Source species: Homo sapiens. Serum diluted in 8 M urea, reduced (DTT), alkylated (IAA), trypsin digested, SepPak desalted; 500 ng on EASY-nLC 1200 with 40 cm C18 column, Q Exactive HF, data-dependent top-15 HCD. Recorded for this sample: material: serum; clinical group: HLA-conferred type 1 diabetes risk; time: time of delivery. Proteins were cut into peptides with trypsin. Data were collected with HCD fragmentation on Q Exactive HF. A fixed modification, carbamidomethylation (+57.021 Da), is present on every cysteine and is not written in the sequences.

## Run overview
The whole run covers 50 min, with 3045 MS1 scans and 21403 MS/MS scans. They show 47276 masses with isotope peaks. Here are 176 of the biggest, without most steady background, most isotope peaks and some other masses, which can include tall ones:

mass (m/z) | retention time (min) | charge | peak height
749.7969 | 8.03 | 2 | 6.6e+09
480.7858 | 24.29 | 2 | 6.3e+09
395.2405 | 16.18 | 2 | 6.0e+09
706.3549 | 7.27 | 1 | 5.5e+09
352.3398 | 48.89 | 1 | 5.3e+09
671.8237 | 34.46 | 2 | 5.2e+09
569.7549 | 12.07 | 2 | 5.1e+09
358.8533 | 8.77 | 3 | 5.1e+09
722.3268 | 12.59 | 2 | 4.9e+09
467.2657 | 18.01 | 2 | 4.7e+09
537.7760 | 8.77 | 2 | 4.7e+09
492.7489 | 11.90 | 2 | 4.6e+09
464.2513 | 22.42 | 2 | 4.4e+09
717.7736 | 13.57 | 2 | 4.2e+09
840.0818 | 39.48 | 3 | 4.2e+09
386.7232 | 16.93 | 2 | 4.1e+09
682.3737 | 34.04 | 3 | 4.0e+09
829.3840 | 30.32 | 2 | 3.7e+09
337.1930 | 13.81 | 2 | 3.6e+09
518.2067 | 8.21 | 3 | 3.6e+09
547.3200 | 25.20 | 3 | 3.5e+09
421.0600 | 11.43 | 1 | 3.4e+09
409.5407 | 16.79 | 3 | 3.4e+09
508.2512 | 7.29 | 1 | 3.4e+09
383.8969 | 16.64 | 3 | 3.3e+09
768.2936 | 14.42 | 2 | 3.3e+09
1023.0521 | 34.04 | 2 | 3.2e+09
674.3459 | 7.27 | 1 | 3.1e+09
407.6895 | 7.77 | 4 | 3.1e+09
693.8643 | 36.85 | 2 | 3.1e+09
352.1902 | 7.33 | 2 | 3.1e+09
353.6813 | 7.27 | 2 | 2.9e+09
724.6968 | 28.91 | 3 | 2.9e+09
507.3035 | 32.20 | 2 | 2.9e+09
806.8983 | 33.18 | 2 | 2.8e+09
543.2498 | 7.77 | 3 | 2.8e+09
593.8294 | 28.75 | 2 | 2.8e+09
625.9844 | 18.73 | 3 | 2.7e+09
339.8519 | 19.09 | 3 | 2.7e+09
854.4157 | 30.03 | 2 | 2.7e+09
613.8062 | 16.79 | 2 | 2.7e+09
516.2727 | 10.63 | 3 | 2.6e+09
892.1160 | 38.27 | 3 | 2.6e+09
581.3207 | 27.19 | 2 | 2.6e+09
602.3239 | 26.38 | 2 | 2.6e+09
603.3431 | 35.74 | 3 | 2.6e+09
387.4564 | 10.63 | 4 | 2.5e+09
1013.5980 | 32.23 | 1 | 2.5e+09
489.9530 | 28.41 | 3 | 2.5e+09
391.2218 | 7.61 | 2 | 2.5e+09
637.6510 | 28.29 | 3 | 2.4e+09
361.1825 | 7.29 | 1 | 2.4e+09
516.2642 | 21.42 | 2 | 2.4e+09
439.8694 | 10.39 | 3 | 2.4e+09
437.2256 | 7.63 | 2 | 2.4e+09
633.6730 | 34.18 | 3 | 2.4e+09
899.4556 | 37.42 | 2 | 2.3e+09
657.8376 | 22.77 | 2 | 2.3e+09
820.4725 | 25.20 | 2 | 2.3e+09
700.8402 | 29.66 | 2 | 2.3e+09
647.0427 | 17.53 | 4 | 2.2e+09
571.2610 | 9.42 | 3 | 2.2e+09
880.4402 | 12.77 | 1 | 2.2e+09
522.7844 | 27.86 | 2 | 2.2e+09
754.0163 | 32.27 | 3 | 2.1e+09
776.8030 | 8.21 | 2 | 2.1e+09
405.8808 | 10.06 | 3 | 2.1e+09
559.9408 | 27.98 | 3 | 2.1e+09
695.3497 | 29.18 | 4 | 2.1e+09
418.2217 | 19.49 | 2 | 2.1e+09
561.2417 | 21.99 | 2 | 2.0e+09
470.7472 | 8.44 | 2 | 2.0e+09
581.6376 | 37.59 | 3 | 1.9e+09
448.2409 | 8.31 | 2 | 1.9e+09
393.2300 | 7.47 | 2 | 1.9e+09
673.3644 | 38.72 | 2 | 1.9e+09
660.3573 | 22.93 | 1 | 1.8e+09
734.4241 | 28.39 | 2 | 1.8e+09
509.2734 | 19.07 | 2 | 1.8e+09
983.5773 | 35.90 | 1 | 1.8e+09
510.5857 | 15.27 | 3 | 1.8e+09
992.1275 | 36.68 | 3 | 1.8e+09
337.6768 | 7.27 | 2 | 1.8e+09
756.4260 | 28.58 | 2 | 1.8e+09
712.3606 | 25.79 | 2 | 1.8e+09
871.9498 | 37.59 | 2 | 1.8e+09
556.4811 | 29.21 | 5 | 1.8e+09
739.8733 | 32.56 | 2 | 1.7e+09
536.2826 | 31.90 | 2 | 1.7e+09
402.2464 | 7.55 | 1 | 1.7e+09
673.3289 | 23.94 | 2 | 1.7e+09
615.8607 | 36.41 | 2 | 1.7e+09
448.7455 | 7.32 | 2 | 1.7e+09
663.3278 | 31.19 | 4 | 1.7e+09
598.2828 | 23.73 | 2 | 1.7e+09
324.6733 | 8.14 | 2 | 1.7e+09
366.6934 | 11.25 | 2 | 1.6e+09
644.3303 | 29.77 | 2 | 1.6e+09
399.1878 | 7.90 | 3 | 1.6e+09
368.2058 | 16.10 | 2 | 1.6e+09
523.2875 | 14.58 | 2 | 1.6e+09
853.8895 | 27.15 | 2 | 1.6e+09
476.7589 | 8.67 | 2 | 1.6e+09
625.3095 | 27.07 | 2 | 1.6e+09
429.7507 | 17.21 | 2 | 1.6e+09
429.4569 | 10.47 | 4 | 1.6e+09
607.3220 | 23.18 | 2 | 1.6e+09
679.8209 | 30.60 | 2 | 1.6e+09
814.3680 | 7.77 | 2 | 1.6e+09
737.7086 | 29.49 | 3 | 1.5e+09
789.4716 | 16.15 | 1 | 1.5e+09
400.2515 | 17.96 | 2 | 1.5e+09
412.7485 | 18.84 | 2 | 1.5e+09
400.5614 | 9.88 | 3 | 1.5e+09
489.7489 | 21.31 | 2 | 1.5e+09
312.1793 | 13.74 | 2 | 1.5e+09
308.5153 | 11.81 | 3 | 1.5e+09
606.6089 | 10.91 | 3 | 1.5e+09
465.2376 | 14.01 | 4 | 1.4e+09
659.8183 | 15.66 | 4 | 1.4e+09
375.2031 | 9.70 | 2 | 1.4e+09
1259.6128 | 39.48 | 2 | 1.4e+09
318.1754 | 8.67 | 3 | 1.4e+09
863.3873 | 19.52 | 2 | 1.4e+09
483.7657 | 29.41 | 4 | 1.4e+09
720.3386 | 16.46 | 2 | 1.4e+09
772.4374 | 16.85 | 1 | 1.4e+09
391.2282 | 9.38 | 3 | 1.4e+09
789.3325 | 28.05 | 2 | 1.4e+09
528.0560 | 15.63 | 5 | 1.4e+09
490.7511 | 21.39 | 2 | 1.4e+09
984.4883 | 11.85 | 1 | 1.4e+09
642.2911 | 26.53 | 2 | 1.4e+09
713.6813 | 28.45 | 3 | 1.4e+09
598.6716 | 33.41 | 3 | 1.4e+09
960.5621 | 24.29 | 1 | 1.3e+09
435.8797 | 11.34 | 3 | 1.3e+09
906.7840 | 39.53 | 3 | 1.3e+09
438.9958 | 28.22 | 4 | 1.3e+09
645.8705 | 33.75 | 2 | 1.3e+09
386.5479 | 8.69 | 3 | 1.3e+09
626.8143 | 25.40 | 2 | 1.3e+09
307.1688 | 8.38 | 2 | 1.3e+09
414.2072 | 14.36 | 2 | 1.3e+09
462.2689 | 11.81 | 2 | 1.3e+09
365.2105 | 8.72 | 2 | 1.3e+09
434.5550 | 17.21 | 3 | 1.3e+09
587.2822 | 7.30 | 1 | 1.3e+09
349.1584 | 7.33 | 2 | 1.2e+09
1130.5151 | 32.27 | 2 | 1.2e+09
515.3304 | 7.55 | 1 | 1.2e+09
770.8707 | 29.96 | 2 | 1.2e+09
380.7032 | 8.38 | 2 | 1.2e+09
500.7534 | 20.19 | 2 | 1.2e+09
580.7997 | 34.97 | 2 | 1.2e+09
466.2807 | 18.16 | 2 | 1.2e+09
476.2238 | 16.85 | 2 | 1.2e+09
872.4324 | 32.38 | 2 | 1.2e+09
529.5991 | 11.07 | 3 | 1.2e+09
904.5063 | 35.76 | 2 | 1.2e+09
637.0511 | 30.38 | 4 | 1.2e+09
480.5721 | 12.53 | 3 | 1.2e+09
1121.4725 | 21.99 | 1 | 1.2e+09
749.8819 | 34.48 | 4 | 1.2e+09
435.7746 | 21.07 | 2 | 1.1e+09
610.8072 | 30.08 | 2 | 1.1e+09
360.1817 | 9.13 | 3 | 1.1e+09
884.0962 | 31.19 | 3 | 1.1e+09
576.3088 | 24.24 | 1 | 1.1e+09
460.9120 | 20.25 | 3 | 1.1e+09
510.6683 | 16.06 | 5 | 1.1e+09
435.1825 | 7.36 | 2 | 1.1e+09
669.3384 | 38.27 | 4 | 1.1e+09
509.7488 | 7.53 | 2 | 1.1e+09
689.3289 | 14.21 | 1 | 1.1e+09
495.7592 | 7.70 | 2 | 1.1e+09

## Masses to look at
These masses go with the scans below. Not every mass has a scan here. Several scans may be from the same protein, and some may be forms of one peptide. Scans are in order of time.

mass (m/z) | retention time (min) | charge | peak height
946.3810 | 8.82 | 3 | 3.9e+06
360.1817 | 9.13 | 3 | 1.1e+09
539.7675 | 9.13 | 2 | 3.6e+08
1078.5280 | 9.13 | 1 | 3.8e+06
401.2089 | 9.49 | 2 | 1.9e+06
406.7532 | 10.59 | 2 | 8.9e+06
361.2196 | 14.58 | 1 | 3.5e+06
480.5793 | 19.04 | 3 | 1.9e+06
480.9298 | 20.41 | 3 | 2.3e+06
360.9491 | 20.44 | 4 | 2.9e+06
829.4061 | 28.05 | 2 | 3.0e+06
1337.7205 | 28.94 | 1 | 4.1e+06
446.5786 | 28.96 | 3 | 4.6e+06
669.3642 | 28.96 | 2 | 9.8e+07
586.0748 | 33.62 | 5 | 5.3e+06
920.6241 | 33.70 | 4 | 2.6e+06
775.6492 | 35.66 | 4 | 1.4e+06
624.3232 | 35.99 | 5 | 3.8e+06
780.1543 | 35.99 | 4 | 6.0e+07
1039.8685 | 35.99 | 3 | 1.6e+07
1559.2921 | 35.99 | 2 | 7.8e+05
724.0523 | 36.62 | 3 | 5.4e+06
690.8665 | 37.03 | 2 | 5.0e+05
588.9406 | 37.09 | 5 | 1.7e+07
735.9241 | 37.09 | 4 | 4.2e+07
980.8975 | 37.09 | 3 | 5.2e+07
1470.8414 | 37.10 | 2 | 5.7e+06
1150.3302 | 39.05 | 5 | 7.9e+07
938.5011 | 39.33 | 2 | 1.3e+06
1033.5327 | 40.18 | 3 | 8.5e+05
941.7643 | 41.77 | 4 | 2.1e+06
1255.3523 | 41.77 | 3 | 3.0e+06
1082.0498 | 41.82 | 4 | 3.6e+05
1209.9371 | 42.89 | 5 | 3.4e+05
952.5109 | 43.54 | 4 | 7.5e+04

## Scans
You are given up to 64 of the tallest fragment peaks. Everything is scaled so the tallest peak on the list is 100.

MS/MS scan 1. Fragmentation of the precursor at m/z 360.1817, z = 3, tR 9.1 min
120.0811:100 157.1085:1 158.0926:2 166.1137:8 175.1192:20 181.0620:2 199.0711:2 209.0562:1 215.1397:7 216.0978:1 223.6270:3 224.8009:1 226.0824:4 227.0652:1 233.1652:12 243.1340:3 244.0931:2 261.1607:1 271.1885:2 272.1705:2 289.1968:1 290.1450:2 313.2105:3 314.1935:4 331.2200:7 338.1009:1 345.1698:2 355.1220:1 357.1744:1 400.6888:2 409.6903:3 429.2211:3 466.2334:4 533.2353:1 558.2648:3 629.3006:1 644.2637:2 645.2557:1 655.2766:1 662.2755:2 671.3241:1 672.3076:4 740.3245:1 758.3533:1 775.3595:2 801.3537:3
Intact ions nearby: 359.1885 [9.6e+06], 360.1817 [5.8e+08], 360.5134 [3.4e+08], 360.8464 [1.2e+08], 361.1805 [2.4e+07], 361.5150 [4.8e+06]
Fragment annotation: 175.1192 (y1 +R), 331.2200 (y2 +R), 166.1137 (y2^2), 223.6270 (y3^2 +D), 345.1698 (y5^2 +NE), 409.6903 (y6^2 +E), 466.2334 (y7^2 +L), 261.1607 (b2 +FL), 157.1085 (y1-H2O), 158.0926 (y1-NH3), 313.2105 (y2-H2O), 314.1935 (y2-NH3), 429.2211 (y3-NH3), 558.2648 (y4-NH3), 671.3241 (y5-H2O), 672.3076 (y5-NH3), 801.3537 (y6-NH3), 400.6888 (y6-H2O^2), 233.1652 (a2), 215.1397 (internal LE-CO), 216.0978 (internal EN-CO), 226.0824 (internal EN-H2O), 243.1340 (internal LE), 244.0931 (internal EN), 357.1744 (internal LEN), 120.0811 (Imm-F)
Putative peptide: FLENEDRR (0.99)
Source protein: Alpha-1-antitrypsin (SERPINA1, P01009)

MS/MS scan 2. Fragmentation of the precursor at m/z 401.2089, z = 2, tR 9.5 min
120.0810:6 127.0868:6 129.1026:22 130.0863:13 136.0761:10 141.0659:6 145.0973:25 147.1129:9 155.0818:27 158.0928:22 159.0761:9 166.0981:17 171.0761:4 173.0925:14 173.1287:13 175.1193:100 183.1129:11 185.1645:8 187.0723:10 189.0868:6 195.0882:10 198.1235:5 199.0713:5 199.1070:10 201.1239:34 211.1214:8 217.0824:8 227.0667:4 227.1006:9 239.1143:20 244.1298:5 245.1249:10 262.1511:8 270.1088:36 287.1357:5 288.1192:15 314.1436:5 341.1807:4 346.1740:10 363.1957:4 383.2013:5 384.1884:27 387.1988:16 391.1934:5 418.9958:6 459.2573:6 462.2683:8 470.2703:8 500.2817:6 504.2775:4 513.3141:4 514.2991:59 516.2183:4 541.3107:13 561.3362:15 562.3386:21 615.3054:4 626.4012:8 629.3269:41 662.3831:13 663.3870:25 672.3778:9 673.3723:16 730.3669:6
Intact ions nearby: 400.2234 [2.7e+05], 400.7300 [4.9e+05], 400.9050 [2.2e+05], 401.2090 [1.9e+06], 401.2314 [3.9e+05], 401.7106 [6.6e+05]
Fragment annotation: 175.1193 (y1 +R), 514.2991 (y4 +LPE), 629.3269 (y5 +D), 173.0925 (b2 +AT), 288.1192 (b3 +D), 158.0928 (y1-NH3), 287.1357 (y2-NH3), 383.2013 (y3-H2O), 384.1884 (y3-NH3), 155.0818 (b2-H2O), 270.1088 (b3-H2O), 145.0973 (a2), 189.0868 (internal TD-CO), 199.0713 (internal TD-H2O), 217.0824 (internal TD)
Putative peptide: ATDLPER (0.85)
Source protein: Transcription elongation factor SPT6 (SUPT6H, Q7KZ85)

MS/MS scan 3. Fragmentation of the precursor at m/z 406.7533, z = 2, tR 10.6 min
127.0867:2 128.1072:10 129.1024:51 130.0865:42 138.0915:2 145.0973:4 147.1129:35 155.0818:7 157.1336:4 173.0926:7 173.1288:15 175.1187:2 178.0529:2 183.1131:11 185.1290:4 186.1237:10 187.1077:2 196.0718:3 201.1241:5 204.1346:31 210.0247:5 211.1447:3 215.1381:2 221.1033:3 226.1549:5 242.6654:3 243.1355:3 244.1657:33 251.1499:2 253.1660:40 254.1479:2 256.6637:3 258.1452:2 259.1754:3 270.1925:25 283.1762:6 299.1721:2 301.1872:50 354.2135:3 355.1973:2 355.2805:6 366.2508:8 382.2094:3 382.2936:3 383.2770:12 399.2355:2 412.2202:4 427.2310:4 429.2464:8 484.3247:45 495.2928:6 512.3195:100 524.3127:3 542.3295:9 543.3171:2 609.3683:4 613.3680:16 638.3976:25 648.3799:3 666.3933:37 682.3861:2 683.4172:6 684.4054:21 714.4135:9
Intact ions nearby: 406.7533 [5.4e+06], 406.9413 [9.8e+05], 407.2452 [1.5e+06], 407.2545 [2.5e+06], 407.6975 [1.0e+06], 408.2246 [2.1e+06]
Fragment annotation: 147.1129 (y1 +K), 204.1346 (y2 +G), 301.1872 (y3 +P), 543.3171 (y5 +LE), 270.1925 (b2 +LR), 383.2770 (b3 +L), 512.3195 (b4 +E), 256.6637 (b4^2), 609.3683 (b5 +P), 666.3933 (b6 +G), 129.1024 (y1-H2O), 130.0865 (y1-NH3), 186.1237 (y2-H2O), 187.1077 (y2-NH3), 283.1762 (y3-H2O), 412.2202 (y4-H2O), 682.3861 (y6-NH3), 253.1660 (b2-NH3), 366.2508 (b3-NH3), 495.2928 (b4-NH3), 648.3799 (b6-H2O), 355.2805 (a3), 484.3247 (a4), 638.3976 (a6), 127.0867 (internal PG-CO), 155.0818 (internal PG), 215.1381 (internal LE-CO), 243.1355 (internal LE), 399.2355 (internal RLE)
Putative peptide: LRLEPGK (0.35)

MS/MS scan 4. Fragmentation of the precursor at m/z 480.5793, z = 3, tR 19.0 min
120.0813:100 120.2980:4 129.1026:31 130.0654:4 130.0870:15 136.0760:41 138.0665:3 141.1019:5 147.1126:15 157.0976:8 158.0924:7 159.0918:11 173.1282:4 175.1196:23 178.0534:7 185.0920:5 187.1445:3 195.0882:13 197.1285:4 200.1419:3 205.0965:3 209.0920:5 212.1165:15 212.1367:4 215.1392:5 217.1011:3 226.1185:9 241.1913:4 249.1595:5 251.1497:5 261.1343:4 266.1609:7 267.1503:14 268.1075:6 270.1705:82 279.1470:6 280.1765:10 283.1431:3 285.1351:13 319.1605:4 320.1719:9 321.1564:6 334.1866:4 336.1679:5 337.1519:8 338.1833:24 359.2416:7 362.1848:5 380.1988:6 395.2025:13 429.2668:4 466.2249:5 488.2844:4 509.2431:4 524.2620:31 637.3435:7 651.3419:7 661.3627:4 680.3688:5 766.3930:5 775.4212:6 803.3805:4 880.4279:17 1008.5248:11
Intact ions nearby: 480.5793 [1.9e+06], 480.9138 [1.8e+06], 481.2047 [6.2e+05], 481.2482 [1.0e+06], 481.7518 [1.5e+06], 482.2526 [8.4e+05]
Fragment annotation: 175.1196 (y1 +R), 338.1833 (y2 +Y), 524.2620 (y3 +W), 637.3435 (y4 +I), 766.3930 (y5 +E), 880.4279 (y6 +N), 1008.5248 (y7 +K), 803.3805 (b6), 158.0924 (y1-NH3), 320.1719 (y2-H2O), 321.1564 (y2-NH3), 267.1503 (a2), 266.1609 (internal HK), 285.1351 (internal FH), 509.2431 (internal HKNE), 120.0813 (Imm-F), 136.0760 (Imm-Y), 159.0918 (Imm-W)
Putative peptide: FFHKNEIWYR (0.95)
Source protein: Coagulation factor XII (F12, P00748)

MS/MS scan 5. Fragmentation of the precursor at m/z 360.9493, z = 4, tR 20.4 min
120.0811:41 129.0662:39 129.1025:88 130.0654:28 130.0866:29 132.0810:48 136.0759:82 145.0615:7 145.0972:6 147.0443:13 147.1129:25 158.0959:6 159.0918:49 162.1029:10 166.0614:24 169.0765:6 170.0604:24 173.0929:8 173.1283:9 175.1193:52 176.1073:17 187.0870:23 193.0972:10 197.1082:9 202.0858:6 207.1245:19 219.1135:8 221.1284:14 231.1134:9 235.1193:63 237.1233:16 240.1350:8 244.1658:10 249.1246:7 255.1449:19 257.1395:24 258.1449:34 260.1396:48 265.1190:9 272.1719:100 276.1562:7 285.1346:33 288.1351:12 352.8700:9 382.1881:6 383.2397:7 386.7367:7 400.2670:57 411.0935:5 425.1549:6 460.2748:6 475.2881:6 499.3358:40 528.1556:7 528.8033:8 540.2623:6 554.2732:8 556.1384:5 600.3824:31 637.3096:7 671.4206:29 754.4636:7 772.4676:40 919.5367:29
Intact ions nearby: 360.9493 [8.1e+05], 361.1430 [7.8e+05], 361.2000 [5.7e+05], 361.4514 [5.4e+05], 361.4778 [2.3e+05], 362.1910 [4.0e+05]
Fragment annotation: 175.1193 (y1 +R), 272.1719 (y2 +P), 400.2670 (y3 +K), 499.3358 (y4 +V), 600.3824 (y5 +T), 671.4206 (y6 +A), 772.4676 (y7 +T), 386.7367 (y7^2), 919.5367 (y8 +F), 460.2748 (y8^2), 528.8033 (y9^2 +H), 352.8700 (y9^3), 288.1351 (b2 +TW), 255.1449 (y2-NH3), 383.2397 (y3-NH3), 754.4636 (y7-H2O), 260.1396 (a2), 145.0972 (internal TA-CO), 173.0929 (internal TA), 207.1245 (internal PH-CO), 221.1284 (internal FT-CO), 231.1134 (internal FT-H2O), 235.1193 (internal PH), 249.1246 (internal FT), 257.1395 (internal HF-CO), 285.1346 (internal HF), 382.1881 (internal PHF), 554.2732 (internal PHFTA), 120.0811 (Imm-F), 159.0918 (Imm-W)
Putative peptide: TWPHFTATVKPR (0.99)
Source protein: N-acetylmuramoyl-L-alanine amidase (PGLYRP2, Q96PD5)

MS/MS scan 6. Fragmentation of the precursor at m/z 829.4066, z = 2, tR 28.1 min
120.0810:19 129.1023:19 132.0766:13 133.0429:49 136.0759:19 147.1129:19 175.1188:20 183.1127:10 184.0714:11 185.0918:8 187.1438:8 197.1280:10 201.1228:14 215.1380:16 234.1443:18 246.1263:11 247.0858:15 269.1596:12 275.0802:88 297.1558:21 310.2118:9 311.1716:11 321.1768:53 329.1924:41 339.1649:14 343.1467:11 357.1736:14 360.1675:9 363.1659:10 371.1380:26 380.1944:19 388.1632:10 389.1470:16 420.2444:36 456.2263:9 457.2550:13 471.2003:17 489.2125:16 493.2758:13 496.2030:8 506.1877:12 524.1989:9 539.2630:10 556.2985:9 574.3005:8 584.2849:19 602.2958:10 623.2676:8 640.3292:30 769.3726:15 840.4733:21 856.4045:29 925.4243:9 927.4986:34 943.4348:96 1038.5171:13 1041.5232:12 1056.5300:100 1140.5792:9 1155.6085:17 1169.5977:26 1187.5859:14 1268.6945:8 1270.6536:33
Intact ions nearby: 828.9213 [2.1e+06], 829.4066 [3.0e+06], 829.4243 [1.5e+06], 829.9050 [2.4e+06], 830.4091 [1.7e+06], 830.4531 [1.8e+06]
Fragment annotation: 147.1129 (y1 +K), 234.1443 (y2 +S), 321.1768 (y3 +S), 420.2444 (y4 +V), 640.3292 (y6 +GY), 769.3726 (y7 +E), 856.4045 (y8 +S), 943.4348 (y9 +S), 1169.5977 (y11 +LI), 1270.6536 (y12 +T), 275.0802 (b3 +GGC), 388.1632 (b4 +I), 489.2125 (b5 +T), 602.2958 (b6 +L), 129.1023 (y1-H2O), 925.4243 (y9-H2O), 1038.5171 (y10-H2O), 471.2003 (b5-H2O), 584.2849 (b6-H2O), 247.0858 (a3), 360.1675 (a4), 574.3005 (a6), 183.1127 (internal IS-H2O), 187.1438 (internal IT-CO), 197.1280 (internal IT-H2O), 201.1228 (internal IS), 215.1380 (internal IT), 133.0429 (Imm-C(cam)), 136.0759 (Imm-Y)
Putative peptide: GGCITLISSEGYVSSK (0.99)
Source protein: Polymeric immunoglobulin receptor (PIGR, P01833)

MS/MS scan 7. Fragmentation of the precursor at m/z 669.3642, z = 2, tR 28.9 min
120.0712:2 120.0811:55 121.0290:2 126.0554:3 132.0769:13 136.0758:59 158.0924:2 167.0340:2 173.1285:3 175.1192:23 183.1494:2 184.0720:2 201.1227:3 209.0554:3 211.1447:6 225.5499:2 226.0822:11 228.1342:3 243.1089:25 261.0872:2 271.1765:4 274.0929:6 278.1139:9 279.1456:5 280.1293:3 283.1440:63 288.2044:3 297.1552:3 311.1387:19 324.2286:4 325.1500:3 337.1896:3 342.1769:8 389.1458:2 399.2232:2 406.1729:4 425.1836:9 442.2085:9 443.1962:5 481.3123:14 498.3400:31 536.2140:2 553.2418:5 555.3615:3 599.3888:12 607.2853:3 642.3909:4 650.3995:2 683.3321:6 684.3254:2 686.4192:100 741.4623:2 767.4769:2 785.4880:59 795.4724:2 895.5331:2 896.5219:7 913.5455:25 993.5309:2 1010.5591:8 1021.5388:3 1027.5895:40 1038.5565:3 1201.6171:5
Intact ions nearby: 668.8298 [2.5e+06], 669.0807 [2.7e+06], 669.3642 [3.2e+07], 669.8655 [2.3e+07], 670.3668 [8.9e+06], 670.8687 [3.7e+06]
Fragment annotation: 175.1192 (y1 +R), 288.2044 (y2 +L), 498.3400 (y4 +PL), 599.3888 (y5 +T), 686.4192 (y6 +S), 785.4880 (y7 +V), 913.5455 (y8 +Q), 1027.5895 (y9 +N), 311.1387 (b2 +FY), 425.1836 (b3 +N), 553.2418 (b4 +Q), 158.0924 (y1-NH3), 271.1765 (y2-NH3), 481.3123 (y4-NH3), 767.4769 (y7-H2O), 895.5331 (y8-H2O), 896.5219 (y8-NH3), 1010.5591 (y9-NH3), 536.2140 (b4-NH3), 283.1440 (a2), 183.1494 (internal PL-CO), 211.1447 (internal PL), 228.1342 (internal QV), 243.1089 (internal NQ), 278.1139 (internal YN), 324.2286 (internal PLL), 342.1769 (internal NQV), 399.2232 (internal STPL), 406.1729 (internal YNQ), 120.0811 (Imm-F), 136.0758 (Imm-Y)
Putative peptide: FYNQVSTPLLR (0.99)
Source protein: Inter-alpha-trypsin inhibitor heavy chain H2 (ITIH2, P19823)

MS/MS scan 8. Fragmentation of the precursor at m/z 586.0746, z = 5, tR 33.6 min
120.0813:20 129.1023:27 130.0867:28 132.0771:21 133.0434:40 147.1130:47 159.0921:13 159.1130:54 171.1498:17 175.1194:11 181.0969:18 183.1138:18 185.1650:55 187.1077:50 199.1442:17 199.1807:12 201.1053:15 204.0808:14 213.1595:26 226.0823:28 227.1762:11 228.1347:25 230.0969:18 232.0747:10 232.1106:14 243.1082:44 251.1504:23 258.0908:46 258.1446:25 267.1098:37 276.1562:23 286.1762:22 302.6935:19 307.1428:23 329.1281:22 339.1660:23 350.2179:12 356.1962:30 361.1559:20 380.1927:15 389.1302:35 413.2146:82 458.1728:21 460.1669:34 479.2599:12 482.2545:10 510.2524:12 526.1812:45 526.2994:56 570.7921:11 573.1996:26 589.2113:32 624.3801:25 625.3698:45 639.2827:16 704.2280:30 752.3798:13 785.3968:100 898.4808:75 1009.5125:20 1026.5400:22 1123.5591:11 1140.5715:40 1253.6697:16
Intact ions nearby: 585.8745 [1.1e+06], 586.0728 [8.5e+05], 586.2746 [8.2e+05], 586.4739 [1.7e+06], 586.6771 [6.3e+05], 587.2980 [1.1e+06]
Fragment annotation: -
Putative peptide: no reliable match

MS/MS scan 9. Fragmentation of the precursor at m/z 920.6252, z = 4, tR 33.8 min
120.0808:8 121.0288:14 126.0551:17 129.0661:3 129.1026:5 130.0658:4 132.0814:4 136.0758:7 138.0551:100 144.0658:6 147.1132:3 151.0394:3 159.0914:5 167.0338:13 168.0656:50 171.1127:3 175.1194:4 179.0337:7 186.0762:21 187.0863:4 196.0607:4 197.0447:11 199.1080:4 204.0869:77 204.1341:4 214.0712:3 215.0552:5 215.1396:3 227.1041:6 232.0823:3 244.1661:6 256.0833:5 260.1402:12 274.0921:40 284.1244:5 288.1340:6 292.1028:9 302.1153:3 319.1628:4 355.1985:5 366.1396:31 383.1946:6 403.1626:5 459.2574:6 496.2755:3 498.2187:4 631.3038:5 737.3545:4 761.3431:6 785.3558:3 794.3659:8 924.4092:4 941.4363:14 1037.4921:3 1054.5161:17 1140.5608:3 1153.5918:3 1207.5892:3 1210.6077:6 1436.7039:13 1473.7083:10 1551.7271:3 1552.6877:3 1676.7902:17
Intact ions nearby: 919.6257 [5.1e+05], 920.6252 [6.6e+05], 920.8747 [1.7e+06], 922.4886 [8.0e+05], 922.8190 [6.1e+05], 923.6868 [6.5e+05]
Fragment annotation: 147.1132 (y1 +K), 204.1341 (y2 +G), 319.1628 (y3 +D), 260.1402 (y5^2 +TV), 129.0661 (b2 +GA), 737.3545 (b7), 129.1026 (y1-H2O), 138.0551 (ox HexNAc fragment), 144.0658 (ox HexNAc fragment), 168.0656 (ox HexNAc-2H2O), 186.0762 (ox HexNAc-H2O), 204.0869 (ox HexNAc), 274.0921 (ox NeuAc-H2O), 292.1028 (ox NeuAc), 366.1396 (ox HexHexNAc), 1473.7083 (Y0), 1676.7902 (Y1), 120.0808 (Imm-F)
Putative peptide: GAFISN[Glycan:HexNAc4Hex5NeuAc2]FSMTVDGK selected as M+1 (0.90)
Source protein: Inter-alpha-trypsin inhibitor heavy chain H2 (ITIH2, P19823)

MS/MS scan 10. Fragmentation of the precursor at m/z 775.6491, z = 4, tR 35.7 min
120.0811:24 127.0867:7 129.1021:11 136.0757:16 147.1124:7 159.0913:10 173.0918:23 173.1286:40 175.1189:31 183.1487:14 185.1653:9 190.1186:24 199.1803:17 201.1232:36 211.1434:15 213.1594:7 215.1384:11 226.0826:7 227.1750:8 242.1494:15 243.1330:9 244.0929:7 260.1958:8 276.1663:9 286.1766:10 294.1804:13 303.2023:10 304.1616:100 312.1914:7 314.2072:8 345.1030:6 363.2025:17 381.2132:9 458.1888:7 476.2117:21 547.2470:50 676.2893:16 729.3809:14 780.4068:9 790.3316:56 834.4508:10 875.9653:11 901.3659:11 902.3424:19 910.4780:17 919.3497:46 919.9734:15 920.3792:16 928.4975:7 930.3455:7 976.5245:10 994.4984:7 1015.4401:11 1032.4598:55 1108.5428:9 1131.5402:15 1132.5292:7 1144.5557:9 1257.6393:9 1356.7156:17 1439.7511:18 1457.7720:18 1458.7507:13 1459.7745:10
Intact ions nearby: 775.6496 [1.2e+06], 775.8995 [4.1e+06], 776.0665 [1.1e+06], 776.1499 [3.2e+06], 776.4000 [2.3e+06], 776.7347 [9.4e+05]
Fragment annotation: 175.1189 (y1 +R), 304.1616 (y2 +E), 476.2117 (y4 +GD), 547.2470 (y5 +A), 676.2893 (y6 +E), 790.3316 (y7 +N), 1032.4598 (y9 +IE), 201.1232 (b2 +SI), 314.2072 (b3 +L), 1144.5557 (b10), 1257.6393 (b11 +I), 1356.7156 (b12 +V), 729.3809 (b13^2 +T), 834.4508 (b15^2 +PL), 928.4975 (b17^2 +TS), 901.3659 (y8-H2O), 902.3424 (y8-NH3), 1015.4401 (y9-NH3), 1439.7511 (b13-H2O), 875.9653 (b16-H2O^2), 919.9734 (b17-NH3^2), 976.5245 (b18-NH3^2), 173.1286 (a2), 183.1487 (internal PL-CO), 185.1653 (internal IV-CO), 199.1803 (internal IL-CO), 211.1434 (internal PL), 213.1594 (internal IV), 215.1384 (internal LT), 226.0826 (internal EN-H2O), 227.1750 (internal IL), 242.1494 (internal LQ), 243.1330 (internal IE), 244.0929 (internal EN), 294.1804 (internal TPL-H2O), 312.1914 (internal TPL)
Putative peptide: SILQMSLD[Dehydrated]HHIVTPLTSLVIENEAGDER (0.60); alternatively SILQMS[Dehydrated]LDHHIVTPLTSLVIENEAGDER (0.25)
Positional isomers that this scan does not fully resolve.
Source protein: Inter-alpha-trypsin inhibitor heavy chain H2 (ITIH2, P19823)

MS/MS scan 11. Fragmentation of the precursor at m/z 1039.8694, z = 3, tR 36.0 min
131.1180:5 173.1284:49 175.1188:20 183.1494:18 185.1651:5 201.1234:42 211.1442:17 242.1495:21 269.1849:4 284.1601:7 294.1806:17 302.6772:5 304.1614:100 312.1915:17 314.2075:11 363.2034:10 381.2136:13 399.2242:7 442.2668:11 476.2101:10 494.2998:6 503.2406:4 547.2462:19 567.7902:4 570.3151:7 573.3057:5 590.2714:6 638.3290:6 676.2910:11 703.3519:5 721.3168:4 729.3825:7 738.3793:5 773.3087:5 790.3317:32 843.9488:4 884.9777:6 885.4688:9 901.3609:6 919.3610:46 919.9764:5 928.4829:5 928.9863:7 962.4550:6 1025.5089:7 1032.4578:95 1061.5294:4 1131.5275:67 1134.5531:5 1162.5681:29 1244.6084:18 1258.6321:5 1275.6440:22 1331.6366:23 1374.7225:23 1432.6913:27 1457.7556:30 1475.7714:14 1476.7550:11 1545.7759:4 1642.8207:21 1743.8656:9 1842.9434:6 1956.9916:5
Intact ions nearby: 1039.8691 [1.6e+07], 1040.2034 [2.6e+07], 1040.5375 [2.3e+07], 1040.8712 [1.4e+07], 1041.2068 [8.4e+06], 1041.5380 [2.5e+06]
Fragment annotation: 175.1188 (y1 +R), 304.1614 (y2 +E), 476.2101 (y4 +GD), 547.2462 (y5 +A), 676.2910 (y6 +E), 790.3317 (y7 +N), 1032.4578 (y9 +IE), 1131.5275 (y10 +V), 1244.6084 (y11 +L), 1331.6366 (y12 +S), 1432.6913 (y13 +T), 1545.7759 (y14 +L), 1642.8207 (y15 +P), 1743.8656 (y16 +T), 1842.9434 (y17 +V), 201.1234 (b2 +SI), 314.2075 (b3 +L), 442.2668 (b4 +Q), 573.3057 (b5 +M), 1025.5089 (b9), 1162.5681 (b10 +H), 1275.6440 (b11 +I), 638.3290 (b11^2), 1374.7225 (b12 +V), 1475.7714 (b13 +T), 773.3087 (y7-NH3), 901.3609 (y8-H2O), 1258.6321 (b11-NH3), 1457.7556 (b13-H2O), 729.3825 (b13-H2O^2), 884.9777 (b16-H2O^2), 885.4688 (b16-NH3^2), 928.4829 (b17-H2O^2), 928.9863 (b17-NH3^2), 173.1284 (a2), 183.1494 (internal PL-CO), 211.1442 (internal PL), 242.1495 (internal LQ), 294.1806 (internal TPL-H2O), 312.1915 (internal TPL), 399.2242 (internal PLTS)
Putative peptide: SILQMSLDHHIVTPLTSLVIENEAGDER (0.99)
Source protein: Inter-alpha-trypsin inhibitor heavy chain H2 (ITIH2, P19823)

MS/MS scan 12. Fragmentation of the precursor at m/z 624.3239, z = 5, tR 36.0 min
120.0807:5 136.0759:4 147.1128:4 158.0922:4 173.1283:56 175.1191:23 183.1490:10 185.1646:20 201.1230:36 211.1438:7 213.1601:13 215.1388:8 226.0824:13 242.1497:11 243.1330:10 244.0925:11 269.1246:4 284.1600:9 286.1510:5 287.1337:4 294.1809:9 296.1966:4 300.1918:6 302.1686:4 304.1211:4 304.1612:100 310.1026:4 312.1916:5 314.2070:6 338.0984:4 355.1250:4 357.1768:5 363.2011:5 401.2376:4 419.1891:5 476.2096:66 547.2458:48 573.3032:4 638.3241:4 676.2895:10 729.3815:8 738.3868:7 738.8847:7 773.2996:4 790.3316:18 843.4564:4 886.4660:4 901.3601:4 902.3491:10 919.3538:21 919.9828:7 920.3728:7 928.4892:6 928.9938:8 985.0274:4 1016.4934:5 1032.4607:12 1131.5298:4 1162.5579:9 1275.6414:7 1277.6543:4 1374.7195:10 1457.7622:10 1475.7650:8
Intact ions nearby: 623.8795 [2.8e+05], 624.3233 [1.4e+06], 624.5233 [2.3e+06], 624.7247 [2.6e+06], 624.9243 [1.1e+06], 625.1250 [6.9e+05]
Same neutral mass as scan 11, in a different charge state and at about the same time. The peaks in common include that scan's y1, y2, y4, y5, y6, y7, y9 and y10.
Fragment annotation: 175.1191 (y1 +R), 304.1612 (y2 +E), 419.1891 (y3 +D), 476.2096 (y4 +G), 547.2458 (y5 +A), 676.2895 (y6 +E), 790.3316 (y7 +N), 1032.4607 (y9 +IE), 1131.5298 (y10 +V), 201.1230 (b2 +SI), 314.2070 (b3 +L), 573.3032 (b5 +QM), 1162.5579 (b10), 1275.6414 (b11 +I), 638.3241 (b11^2), 1374.7195 (b12 +V), 1475.7650 (b13 +T), 738.3868 (b13^2), 843.4564 (b15^2 +PL), 158.0922 (y1-NH3), 286.1510 (y2-H2O), 287.1337 (y2-NH3), 773.2996 (y7-NH3), 901.3601 (y8-H2O), 902.3491 (y8-NH3), 296.1966 (b3-H2O), 1457.7622 (b13-H2O), 729.3815 (b13-H2O^2), 928.4892 (b17-H2O^2), 985.0274 (b18-H2O^2), 1277.6543 (b23-NH3^2), 173.1283 (a2), 183.1490 (internal PL-CO), 185.1646 (internal IV-CO), 211.1438 (internal PL), 213.1601 (internal IV), 215.1388 (internal LT), 226.0824 (internal EN-H2O), 242.1497 (internal LQ), 243.1330 (internal IE), 244.0925 (internal EN), 284.1600 (internal LTS-H2O), 294.1809 (internal TPL-H2O), 300.1918 (internal SLV), 302.1686 (internal LTS), 312.1916 (internal TPL), 357.1768 (internal IEN), 401.2376 (internal TSLV), 738.8847 (b13^2 M+1), 928.9938 (b17-H2O^2 M+1)
Putative peptide: SILQMSLDHHIVTPLTSLVIENEAGDER (0.99)
Source protein: Inter-alpha-trypsin inhibitor heavy chain H2 (ITIH2, P19823)

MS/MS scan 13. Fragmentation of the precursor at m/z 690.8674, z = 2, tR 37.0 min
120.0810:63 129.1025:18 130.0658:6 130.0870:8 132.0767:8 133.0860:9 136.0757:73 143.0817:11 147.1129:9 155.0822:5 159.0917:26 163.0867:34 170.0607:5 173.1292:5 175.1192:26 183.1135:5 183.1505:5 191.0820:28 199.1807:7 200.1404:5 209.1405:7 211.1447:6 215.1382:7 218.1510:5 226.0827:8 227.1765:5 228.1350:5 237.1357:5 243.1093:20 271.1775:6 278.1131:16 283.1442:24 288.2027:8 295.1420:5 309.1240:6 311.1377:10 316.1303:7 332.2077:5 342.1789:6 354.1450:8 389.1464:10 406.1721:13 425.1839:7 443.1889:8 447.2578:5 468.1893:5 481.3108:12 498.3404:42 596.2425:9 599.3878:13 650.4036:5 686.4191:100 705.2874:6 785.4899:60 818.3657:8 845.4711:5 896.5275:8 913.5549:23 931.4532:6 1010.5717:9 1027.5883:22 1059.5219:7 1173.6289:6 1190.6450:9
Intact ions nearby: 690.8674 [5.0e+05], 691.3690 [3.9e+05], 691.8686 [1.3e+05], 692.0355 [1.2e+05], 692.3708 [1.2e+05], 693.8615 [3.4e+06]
Compared with scan 7, this peptide measures about 43.01 Da heavier. Shared peaks include that scan's y1, y2, y4, y5, y6, y7, y8 and y9. Moved by the same mass: that scan's b2 to 354.1450, b3 to 468.1893, b4 to 596.2425.
Fragment annotation: 175.1192 (y1 +R), 288.2027 (y2 +L), 498.3404 (y4 +PL), 599.3878 (y5 +T), 686.4191 (y6 +S), 785.4899 (y7 +V), 913.5549 (y8 +Q), 1027.5883 (y9 +N), 1190.6450 (y10 +Y), 191.0820 (b1 +[Carbamyl]-F), 354.1450 (b2 +Y), 468.1893 (b3 +N), 596.2425 (b4 +Q), 271.1775 (y2-NH3), 481.3108 (y4-NH3), 896.5275 (y8-NH3), 1010.5717 (y9-NH3), 1173.6289 (y10-NH3), 163.0867 (a1), 183.1505 (internal PL-CO), 199.1807 (internal LL-CO), 200.1404 (internal QV-CO), 211.1447 (internal PL), 227.1765 (internal LL), 228.1350 (internal QV), 243.1093 (internal NQ), 278.1131 (internal YN), 342.1789 (internal NQV), 406.1721 (internal YNQ), 120.0810 (Imm-F), 136.0757 (Imm-Y)
Putative peptide: [Carbamyl]-FYNQVSTPLLR (0.90)
Source protein: Inter-alpha-trypsin inhibitor heavy chain H2 (ITIH2, P19823)

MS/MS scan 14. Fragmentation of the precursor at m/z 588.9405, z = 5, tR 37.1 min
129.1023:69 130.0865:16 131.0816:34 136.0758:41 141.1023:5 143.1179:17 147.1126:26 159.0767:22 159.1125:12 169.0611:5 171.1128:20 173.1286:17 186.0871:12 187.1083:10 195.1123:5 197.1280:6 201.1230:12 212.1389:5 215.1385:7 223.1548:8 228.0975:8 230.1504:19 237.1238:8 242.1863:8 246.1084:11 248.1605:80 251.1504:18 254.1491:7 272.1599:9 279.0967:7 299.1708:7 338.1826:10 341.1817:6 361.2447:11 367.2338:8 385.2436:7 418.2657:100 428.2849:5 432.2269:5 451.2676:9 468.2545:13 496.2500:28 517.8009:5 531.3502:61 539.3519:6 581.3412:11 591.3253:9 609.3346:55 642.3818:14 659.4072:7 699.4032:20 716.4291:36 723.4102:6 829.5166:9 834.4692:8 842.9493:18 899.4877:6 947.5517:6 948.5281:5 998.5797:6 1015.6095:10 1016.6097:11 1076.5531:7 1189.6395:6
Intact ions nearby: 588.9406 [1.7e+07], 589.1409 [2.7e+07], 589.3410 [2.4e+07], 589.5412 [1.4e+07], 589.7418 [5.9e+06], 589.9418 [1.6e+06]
Fragment annotation: 147.1126 (y1 +K), 248.1605 (y2 +T), 361.2447 (y3 +I), 418.2657 (y4 +G), 531.3502 (y5 +L), 659.4072 (y6 +Q), 716.4291 (y7 +G), 829.5166 (y8 +L), 1015.6095 (y10 +SV), 159.0767 (b2 +SA), 246.1084 (b3 +S), 496.2500 (b5 +LH), 609.3346 (b6 +L), 517.8009 (b10^2), 842.9493 (b16^2), 899.4877 (b17^2 +L), 129.1023 (y1-H2O), 130.0865 (y1-NH3), 230.1504 (y2-H2O), 201.1230 (y4-NH3^2), 642.3818 (y6-NH3), 699.4032 (y7-NH3), 998.5797 (y10-NH3), 228.0975 (b3-H2O), 341.1817 (b4-H2O), 591.3253 (b6-H2O), 131.0816 (a2), 468.2545 (a5), 581.3412 (a6), 143.1179 (internal LG-CO), 159.1125 (internal SV-CO), 171.1128 (internal LG), 186.0871 (internal GQ), 187.1083 (internal SV), 197.1280 (internal IT-H2O), 215.1385 (internal IT), 223.1548 (internal LH-CO), 242.1863 (internal KL), 251.1504 (internal LH), 254.1491 (internal ASL-H2O), 272.1599 (internal ASL), 279.0967 (internal YD), 299.1708 (internal LGQ), 338.1826 (internal SLH), 385.2436 (internal LGIT), 428.2849 (internal LKSV), 451.2676 (internal SLHL), 539.3519 (internal PKLSI), 136.0758 (Imm-Y), 1016.6097 (y10 M+1)
Putative peptide: SASLHLPKLSITGTYDLKSVLGQLGITK (0.99)
Source protein: Alpha-1-antitrypsin (SERPINA1, P01009)

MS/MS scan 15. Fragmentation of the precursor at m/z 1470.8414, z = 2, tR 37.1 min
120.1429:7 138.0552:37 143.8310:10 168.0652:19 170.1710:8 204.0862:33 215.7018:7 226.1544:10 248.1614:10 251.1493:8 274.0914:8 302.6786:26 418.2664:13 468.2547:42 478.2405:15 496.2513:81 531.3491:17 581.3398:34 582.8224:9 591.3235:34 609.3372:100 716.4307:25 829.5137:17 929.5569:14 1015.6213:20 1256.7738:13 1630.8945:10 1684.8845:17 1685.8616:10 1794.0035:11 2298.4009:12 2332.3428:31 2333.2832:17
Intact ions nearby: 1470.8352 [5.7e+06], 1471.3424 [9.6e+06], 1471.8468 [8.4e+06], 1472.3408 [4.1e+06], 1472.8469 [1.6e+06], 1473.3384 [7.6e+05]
Same neutral mass as scan 14, at another charge and at about the same time. Recurring here: that scan's b5, b6, y2, y4, y5, y7, y8 and y10.
Fragment annotation: 248.1614 (y2 +TK), 418.2664 (y4 +GI), 531.3491 (y5 +L), 716.4307 (y7 +GQ), 829.5137 (y8 +L), 1015.6213 (y10 +SV), 1794.0035 (y17), 2332.3428 (y22), 496.2513 (b5), 609.3372 (b6 +L), 1684.8845 (b16), 478.2405 (b5-H2O), 591.3235 (b6-H2O), 929.5569 (b9-H2O), 468.2547 (a5), 581.3398 (a6), 226.1544 (internal PK), 251.1493 (internal LH)
Putative peptide: SASLHLPKLSITGTYDLKSVLGQLGITK (0.90)
Source protein: Alpha-1-antitrypsin (SERPINA1, P01009)

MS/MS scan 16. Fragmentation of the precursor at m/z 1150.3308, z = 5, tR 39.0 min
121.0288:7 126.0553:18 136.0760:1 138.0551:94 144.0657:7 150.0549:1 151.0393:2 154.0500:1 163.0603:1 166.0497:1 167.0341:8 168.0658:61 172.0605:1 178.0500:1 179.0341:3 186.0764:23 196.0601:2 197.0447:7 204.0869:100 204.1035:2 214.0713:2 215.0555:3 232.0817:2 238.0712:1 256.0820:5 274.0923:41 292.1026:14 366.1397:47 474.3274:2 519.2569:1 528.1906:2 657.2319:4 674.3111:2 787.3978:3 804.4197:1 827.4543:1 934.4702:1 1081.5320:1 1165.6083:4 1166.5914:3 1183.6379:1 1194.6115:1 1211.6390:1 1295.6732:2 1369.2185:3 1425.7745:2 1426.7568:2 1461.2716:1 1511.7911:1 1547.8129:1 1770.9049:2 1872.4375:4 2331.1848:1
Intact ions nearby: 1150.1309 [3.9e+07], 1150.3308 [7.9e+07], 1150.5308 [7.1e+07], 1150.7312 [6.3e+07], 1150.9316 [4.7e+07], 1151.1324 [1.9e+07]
Fragment annotation: 474.3274 (y4), 827.4543 (y7 +THD), 1183.6379 (y10 +NEL), 1425.7745 (y12 +LE), 1165.6083 (y20^2), 1295.6732 (y22^2 +FL), 1369.2185 (y23^2 +F), 1461.2716 (y25^2 +AI), 1511.7911 (y26^2 +T), 519.2569 (b5), 804.4197 (b8 +TAI), 1211.6390 (b11 +FFL), 1166.5914 (y10-NH3), 674.3111 (b7-NH3), 787.3978 (b8-NH3), 934.4702 (b9-NH3), 1081.5320 (b10-NH3), 1194.6115 (b11-NH3), 138.0551 (ox HexNAc fragment), 144.0657 (ox HexNAc fragment), 168.0658 (ox HexNAc-2H2O), 186.0764 (ox HexNAc-H2O), 204.0869 (ox HexNAc), 274.0923 (ox NeuAc-H2O), 292.1026 (ox NeuAc), 366.1397 (ox HexHexNAc), 528.1906 (ox Hex2HexNAc), 657.2319 (ox HexHexNAcNeuAc), 1770.9049 (Y0^2), 1872.4375 (Y1^2), 136.0760 (Imm-Y)
Putative peptide: YLGN[Glycan:HexNAc4Hex5NeuAc2]ATAIFFLPDEGKLQHLENELTHDIITK selected as M+2 (0.90)
Source protein: Alpha-1-antitrypsin (SERPINA1, P01009)

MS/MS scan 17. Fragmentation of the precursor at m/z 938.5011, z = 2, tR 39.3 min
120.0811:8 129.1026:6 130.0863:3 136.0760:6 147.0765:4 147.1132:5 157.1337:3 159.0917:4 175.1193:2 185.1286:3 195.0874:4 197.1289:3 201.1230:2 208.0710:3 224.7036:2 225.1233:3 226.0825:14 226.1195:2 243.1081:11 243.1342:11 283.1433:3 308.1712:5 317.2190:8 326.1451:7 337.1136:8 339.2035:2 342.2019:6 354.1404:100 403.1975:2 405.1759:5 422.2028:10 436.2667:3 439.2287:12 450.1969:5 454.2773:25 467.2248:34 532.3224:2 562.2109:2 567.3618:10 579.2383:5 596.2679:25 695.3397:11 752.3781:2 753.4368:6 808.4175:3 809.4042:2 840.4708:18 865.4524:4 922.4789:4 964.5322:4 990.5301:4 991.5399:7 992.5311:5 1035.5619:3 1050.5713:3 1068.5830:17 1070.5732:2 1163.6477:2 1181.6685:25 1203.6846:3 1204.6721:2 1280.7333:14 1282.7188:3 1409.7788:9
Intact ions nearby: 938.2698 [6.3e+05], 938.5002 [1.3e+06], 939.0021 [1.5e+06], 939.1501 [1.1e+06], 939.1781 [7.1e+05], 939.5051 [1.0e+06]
Fragment annotation: 147.1132 (y1 +K), 317.2190 (y3 +GL), 454.2773 (y4 +H), 567.3618 (y5 +L), 753.4368 (y6 +W), 840.4708 (y7 +S), 1068.5830 (y9 +EV), 1181.6685 (y10 +L), 1280.7333 (y11 +V), 1409.7788 (y12 +E), 226.0825 (b2 +[Glu->pyro-Glu]-EN), 354.1404 (b3 +Q), 467.2248 (b4 +L), 596.2679 (b5 +E), 695.3397 (b6 +V), 808.4175 (b7 +L), 865.4524 (b15^2), 129.1026 (y1-H2O), 130.0863 (y1-NH3), 436.2667 (y4-H2O), 1050.5713 (y9-H2O), 1163.6477 (y10-H2O), 208.0710 (b2-H2O), 337.1136 (b3-NH3), 450.1969 (b4-NH3), 579.2383 (b5-NH3), 326.1451 (a3), 439.2287 (a4), 195.0874 (internal HG), 225.1233 (internal LE-H2O), 243.1081 (internal NQ), 243.1342 (internal LE), 308.1712 (internal LHG), 342.2019 (internal LEV), 159.0917 (Imm-W)
Putative peptide: [Glu->pyro-Glu]-ENQLEVLEVSWLHGLK (0.75)
Source protein: Leucine-rich alpha-2-glycoprotein (LRG1, P02750), if the peptide is right

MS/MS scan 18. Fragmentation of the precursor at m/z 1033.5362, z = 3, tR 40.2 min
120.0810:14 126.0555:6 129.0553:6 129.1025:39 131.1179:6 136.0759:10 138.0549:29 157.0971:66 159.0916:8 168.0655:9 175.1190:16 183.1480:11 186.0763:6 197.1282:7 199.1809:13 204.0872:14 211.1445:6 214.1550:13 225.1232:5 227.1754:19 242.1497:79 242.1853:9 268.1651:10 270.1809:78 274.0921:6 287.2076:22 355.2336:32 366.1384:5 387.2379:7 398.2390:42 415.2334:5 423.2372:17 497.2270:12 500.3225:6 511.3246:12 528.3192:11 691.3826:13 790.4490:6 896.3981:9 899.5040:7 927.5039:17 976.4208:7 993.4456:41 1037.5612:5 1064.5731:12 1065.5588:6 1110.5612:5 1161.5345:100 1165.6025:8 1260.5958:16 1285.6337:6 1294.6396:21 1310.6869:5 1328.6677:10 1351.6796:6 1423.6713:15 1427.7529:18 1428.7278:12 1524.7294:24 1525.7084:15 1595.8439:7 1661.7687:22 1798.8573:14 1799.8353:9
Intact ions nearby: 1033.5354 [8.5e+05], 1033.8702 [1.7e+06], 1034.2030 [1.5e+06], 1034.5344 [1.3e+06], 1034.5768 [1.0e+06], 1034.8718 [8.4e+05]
Fragment annotation: 175.1190 (y1 +R), 423.2372 (y3 +FT), 896.3981 (y7), 993.4456 (y8 +P), 497.2270 (y8^2), 1161.5345 (y10 +PA), 1260.5958 (y11 +V), 1423.6713 (y12 +Y), 1524.7294 (y13 +T), 1661.7687 (y14 +H), 1294.6396 (y22^2), 157.0971 (b1 +[Carbamyl]-L), 270.1809 (b2 +L), 398.2390 (b3 +Q), 511.3246 (b4 +L), 976.4208 (y8-NH3), 1285.6337 (y22-H2O^2), 129.1025 (a1), 242.1853 (a2), 183.1480 (internal LP-CO), 197.1282 (internal VP), 211.1445 (internal LP), 214.1550 (internal LQ-CO), 242.1497 (internal LQ), 268.1651 (internal PLG), 355.2336 (internal LQL), 415.2334 (internal PLGF), 528.3192 (internal PLGFL), 691.3826 (internal PLGFLY), 120.0810 (Imm-F), 136.0759 (Imm-Y)
Putative peptide: [Carbamyl]-LLQLPLGFLYVHHTYVPAPPCTDFTR (0.90)
Source protein: N-acetylmuramoyl-L-alanine amidase (PGLYRP2, Q96PD5)

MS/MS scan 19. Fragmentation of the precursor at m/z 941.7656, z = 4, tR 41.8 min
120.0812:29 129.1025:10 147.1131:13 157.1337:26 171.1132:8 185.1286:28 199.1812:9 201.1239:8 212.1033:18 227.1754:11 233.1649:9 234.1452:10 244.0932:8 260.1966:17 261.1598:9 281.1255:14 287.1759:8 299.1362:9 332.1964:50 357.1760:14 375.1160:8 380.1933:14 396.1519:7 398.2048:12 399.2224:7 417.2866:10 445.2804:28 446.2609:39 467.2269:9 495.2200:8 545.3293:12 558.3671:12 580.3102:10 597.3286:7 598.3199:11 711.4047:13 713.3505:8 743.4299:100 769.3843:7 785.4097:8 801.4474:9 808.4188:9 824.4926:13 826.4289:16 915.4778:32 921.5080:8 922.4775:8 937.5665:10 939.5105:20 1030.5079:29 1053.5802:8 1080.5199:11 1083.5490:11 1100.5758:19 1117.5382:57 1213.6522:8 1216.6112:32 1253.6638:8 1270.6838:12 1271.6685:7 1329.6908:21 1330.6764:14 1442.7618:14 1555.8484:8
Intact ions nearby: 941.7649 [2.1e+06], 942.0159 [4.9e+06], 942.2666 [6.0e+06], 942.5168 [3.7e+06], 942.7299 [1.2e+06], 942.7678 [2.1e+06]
Fragment annotation: 147.1131 (y1 +K), 260.1966 (y2 +L), 446.2609 (y4 +GE), 545.3293 (y5 +V), 743.4299 (y7 +PT), 915.4778 (y9 +GD), 1030.5079 (y10 +D), 1117.5382 (y11 +S), 1216.6112 (y12 +V), 1329.6908 (y13 +L), 1442.7618 (y14 +I), 1555.8484 (y15 +I), 185.1286 (b2 +AI), 332.1964 (b3 +F), 445.2804 (b4 +I), 558.3671 (b5 +L), 801.4474 (b7 +NE), 1100.5758 (b10 +ANN), 1213.6522 (b11 +L), 1270.6838 (b12 +G), 129.1025 (y1-H2O), 1083.5490 (b10-NH3), 1253.6638 (b12-NH3), 157.1337 (a2), 417.2866 (a4), 171.1132 (internal LG), 199.1812 (internal IL-CO), 201.1239 (internal SL), 212.1033 (internal PN), 227.1754 (internal IL), 233.1649 (internal IF-CO), 244.0932 (internal NE), 261.1598 (internal IF), 281.1255 (internal PNS-H2O), 299.1362 (internal PNS), 357.1760 (internal LNE), 375.1160 (internal SDGD), 398.2048 (internal PNSV), 399.2224 (internal GLLD), 597.3286 (internal PTVGEL), 598.3199 (internal PNSVSL), 120.0812 (Imm-F)
Putative peptide: AIFILNEANNLGLLDPNSVSLIILVSDGDPTVGELK (0.99)
Source protein: Inter-alpha-trypsin inhibitor heavy chain H2 (ITIH2, P19823)

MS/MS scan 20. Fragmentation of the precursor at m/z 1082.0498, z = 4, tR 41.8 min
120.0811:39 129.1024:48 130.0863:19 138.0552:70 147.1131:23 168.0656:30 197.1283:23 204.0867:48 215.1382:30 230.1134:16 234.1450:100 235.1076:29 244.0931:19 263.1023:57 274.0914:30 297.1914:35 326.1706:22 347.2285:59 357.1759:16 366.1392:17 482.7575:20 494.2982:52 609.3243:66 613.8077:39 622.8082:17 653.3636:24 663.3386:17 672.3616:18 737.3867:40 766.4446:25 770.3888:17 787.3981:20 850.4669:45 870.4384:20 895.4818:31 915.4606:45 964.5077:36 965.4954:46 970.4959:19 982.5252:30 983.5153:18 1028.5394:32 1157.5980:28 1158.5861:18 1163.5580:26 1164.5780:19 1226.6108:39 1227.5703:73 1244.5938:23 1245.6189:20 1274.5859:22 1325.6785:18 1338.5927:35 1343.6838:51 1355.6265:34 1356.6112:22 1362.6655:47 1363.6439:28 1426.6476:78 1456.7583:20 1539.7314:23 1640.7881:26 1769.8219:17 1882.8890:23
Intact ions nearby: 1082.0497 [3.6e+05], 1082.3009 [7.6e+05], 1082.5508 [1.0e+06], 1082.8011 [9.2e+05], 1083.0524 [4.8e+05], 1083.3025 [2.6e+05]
Fragment annotation: 147.1131 (y1 +K), 234.1450 (y2 +S), 347.2285 (y3 +L), 494.2982 (y4 +F), 609.3243 (y5 +D), 737.3867 (y6 +Q), 850.4669 (y7 +L), 965.4954 (y8 +D), 1227.5703 (y10 +M[Oxidation]D), 1355.6265 (y11 +Q), 1426.6476 (y12 +A), 1539.7314 (y13 +L), 1640.7881 (y14 +T), 1769.8219 (y15 +E), 1882.8890 (y16 +L), 263.1023 (b2 +FD), 672.3616 (b6), 787.3981 (b7 +D), 915.4606 (b8 +Q), 1028.5394 (b9 +I), 1157.5980 (b10 +E), 622.8082 (b11^2 +S), 1343.6838 (b12 +V), 1456.7583 (b13 +I), 129.1024 (y1-H2O), 130.0863 (y1-NH3), 1163.5580 (y10-CH4SO), 1338.5927 (y11-NH3), 1226.6108 (b11-H2O), 613.8077 (b11-H2O^2), 1325.6785 (b12-H2O), 663.3386 (b12-H2O^2), 235.1076 (a2), 197.1283 (internal IT-H2O), 215.1382 (internal IT), 230.1134 (internal TQ), 244.0931 (internal DQ), 297.1914 (internal PAK), 357.1759 (internal LDQ), 653.3636 (internal PAKLDQ), 120.0811 (Imm-F)
Putative peptide: FDPAKLDQIESVITATSANTQLVLETLAQM[Oxidation]DDLQDFLSK (0.99)
Source protein: Inter-alpha-trypsin inhibitor heavy chain H2 (ITIH2, P19823)

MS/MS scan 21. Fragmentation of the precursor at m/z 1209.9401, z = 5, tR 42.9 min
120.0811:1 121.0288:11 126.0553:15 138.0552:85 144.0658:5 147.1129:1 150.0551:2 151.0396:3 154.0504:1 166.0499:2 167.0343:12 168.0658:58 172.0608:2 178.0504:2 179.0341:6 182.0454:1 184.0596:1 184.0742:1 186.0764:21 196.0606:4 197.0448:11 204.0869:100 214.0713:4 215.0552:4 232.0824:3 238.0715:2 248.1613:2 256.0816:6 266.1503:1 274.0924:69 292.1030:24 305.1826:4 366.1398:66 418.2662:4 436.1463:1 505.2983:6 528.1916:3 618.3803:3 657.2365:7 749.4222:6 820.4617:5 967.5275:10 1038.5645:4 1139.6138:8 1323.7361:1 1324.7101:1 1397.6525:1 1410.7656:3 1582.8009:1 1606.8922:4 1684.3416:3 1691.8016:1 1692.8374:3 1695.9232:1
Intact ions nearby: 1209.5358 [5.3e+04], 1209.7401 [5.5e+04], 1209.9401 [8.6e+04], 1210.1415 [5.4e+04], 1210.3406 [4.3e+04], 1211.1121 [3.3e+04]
Fragment annotation: -
Putative peptide: no reliable match

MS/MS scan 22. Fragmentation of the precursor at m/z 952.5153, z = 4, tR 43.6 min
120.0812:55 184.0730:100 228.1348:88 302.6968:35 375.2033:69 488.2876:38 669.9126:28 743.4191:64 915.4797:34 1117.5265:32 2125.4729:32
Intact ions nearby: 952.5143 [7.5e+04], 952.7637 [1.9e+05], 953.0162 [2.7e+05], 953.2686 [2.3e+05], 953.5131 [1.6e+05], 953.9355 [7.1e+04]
Fragment annotation: 743.4191 (y7), 1117.5265 (y11), 228.1348 (b2 +[Carbamyl]-AI), 375.2033 (b3 +F), 488.2876 (b4 +I), 915.4797 (b8), 120.0812 (Imm-F)
Putative peptide: [Carbamyl]-AIFILNEANNLGLLDPNSVSLIILVSDGDPTVGELK (0.40)
Source protein: Inter-alpha-trypsin inhibitor heavy chain H2 (ITIH2, P19823), if the peptide is right

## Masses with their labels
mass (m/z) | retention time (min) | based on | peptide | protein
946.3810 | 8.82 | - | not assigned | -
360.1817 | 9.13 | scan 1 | FLENEDRR | SERPINA1
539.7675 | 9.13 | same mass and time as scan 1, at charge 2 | FLENEDRR | SERPINA1
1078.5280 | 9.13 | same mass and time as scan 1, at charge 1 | FLENEDRR | SERPINA1
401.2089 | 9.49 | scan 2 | ATDLPER | SUPT6H
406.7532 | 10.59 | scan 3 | LRLEPGK (only a guess) | -
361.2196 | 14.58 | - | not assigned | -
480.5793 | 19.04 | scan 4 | FFHKNEIWYR | F12
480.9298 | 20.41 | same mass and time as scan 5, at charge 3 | TWPHFTATVKPR | PGLYRP2
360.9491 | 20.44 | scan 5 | TWPHFTATVKPR | PGLYRP2
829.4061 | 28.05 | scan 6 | GGCITLISSEGYVSSK | PIGR
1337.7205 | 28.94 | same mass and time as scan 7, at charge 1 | FYNQVSTPLLR | ITIH2
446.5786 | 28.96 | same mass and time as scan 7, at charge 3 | FYNQVSTPLLR | ITIH2
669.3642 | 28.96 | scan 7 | FYNQVSTPLLR | ITIH2
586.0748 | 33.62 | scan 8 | not assigned | -
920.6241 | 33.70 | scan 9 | GAFISN[Glycan:HexNAc4Hex5NeuAc2]FSMTVDGK selected as M+1 | ITIH2
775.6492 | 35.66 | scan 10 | SILQMSLD[Dehydrated]HHIVTPLTSLVIENEAGDER (site uncertain) | ITIH2
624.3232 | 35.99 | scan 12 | SILQMSLDHHIVTPLTSLVIENEAGDER | ITIH2
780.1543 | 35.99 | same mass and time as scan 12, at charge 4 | SILQMSLDHHIVTPLTSLVIENEAGDER | ITIH2
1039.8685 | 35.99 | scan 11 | SILQMSLDHHIVTPLTSLVIENEAGDER | ITIH2
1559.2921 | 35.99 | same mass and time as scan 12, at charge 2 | SILQMSLDHHIVTPLTSLVIENEAGDER | ITIH2
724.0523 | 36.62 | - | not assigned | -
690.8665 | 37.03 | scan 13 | [Carbamyl]-FYNQVSTPLLR | ITIH2
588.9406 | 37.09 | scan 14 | SASLHLPKLSITGTYDLKSVLGQLGITK | SERPINA1
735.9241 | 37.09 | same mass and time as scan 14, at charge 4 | SASLHLPKLSITGTYDLKSVLGQLGITK | SERPINA1
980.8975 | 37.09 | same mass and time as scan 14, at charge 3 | SASLHLPKLSITGTYDLKSVLGQLGITK | SERPINA1
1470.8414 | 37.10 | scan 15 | SASLHLPKLSITGTYDLKSVLGQLGITK | SERPINA1
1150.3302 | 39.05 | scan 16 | YLGN[Glycan:HexNAc4Hex5NeuAc2]ATAIFFLPDEGKLQHLENELTHDIITK selected as M+2 | SERPINA1
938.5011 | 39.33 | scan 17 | [Glu->pyro-Glu]-ENQLEVLEVSWLHGLK (uncertain) | LRG1, if the peptide is right
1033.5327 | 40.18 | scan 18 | [Carbamyl]-LLQLPLGFLYVHHTYVPAPPCTDFTR | PGLYRP2
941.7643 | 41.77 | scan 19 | AIFILNEANNLGLLDPNSVSLIILVSDGDPTVGELK | ITIH2
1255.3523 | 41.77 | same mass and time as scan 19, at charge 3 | AIFILNEANNLGLLDPNSVSLIILVSDGDPTVGELK | ITIH2
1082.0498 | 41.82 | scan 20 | FDPAKLDQIESVITATSANTQLVLETLAQM[Oxidation]DDLQDFLSK | ITIH2
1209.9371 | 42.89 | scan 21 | not assigned | -
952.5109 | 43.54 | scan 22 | [Carbamyl]-AIFILNEANNLGLLDPNSVSLIILVSDGDPTVGELK (only a guess) | ITIH2, if the peptide is right

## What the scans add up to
- Scans 1, 14, 15 and 16: 3 peptides of Alpha-1-antitrypsin (SERPINA1, P01009). These scans cover residues 268-334 of its 418 residues.
- Scans 5 and 18: 2 peptides of N-acetylmuramoyl-L-alanine amidase (PGLYRP2, Q96PD5). These scans cover residues 399-424 and 541-552 of its 576 residues.
- Scans 7, 9, 10, 11, 12, 13, 19 and 20: 5 peptides of Inter-alpha-trypsin inhibitor heavy chain H2 (ITIH2, P19823). These scans cover residues 113-126, 395-430, 489-499, 533-571 and 611-638 of its 946 residues. Scan 22 may belong here too.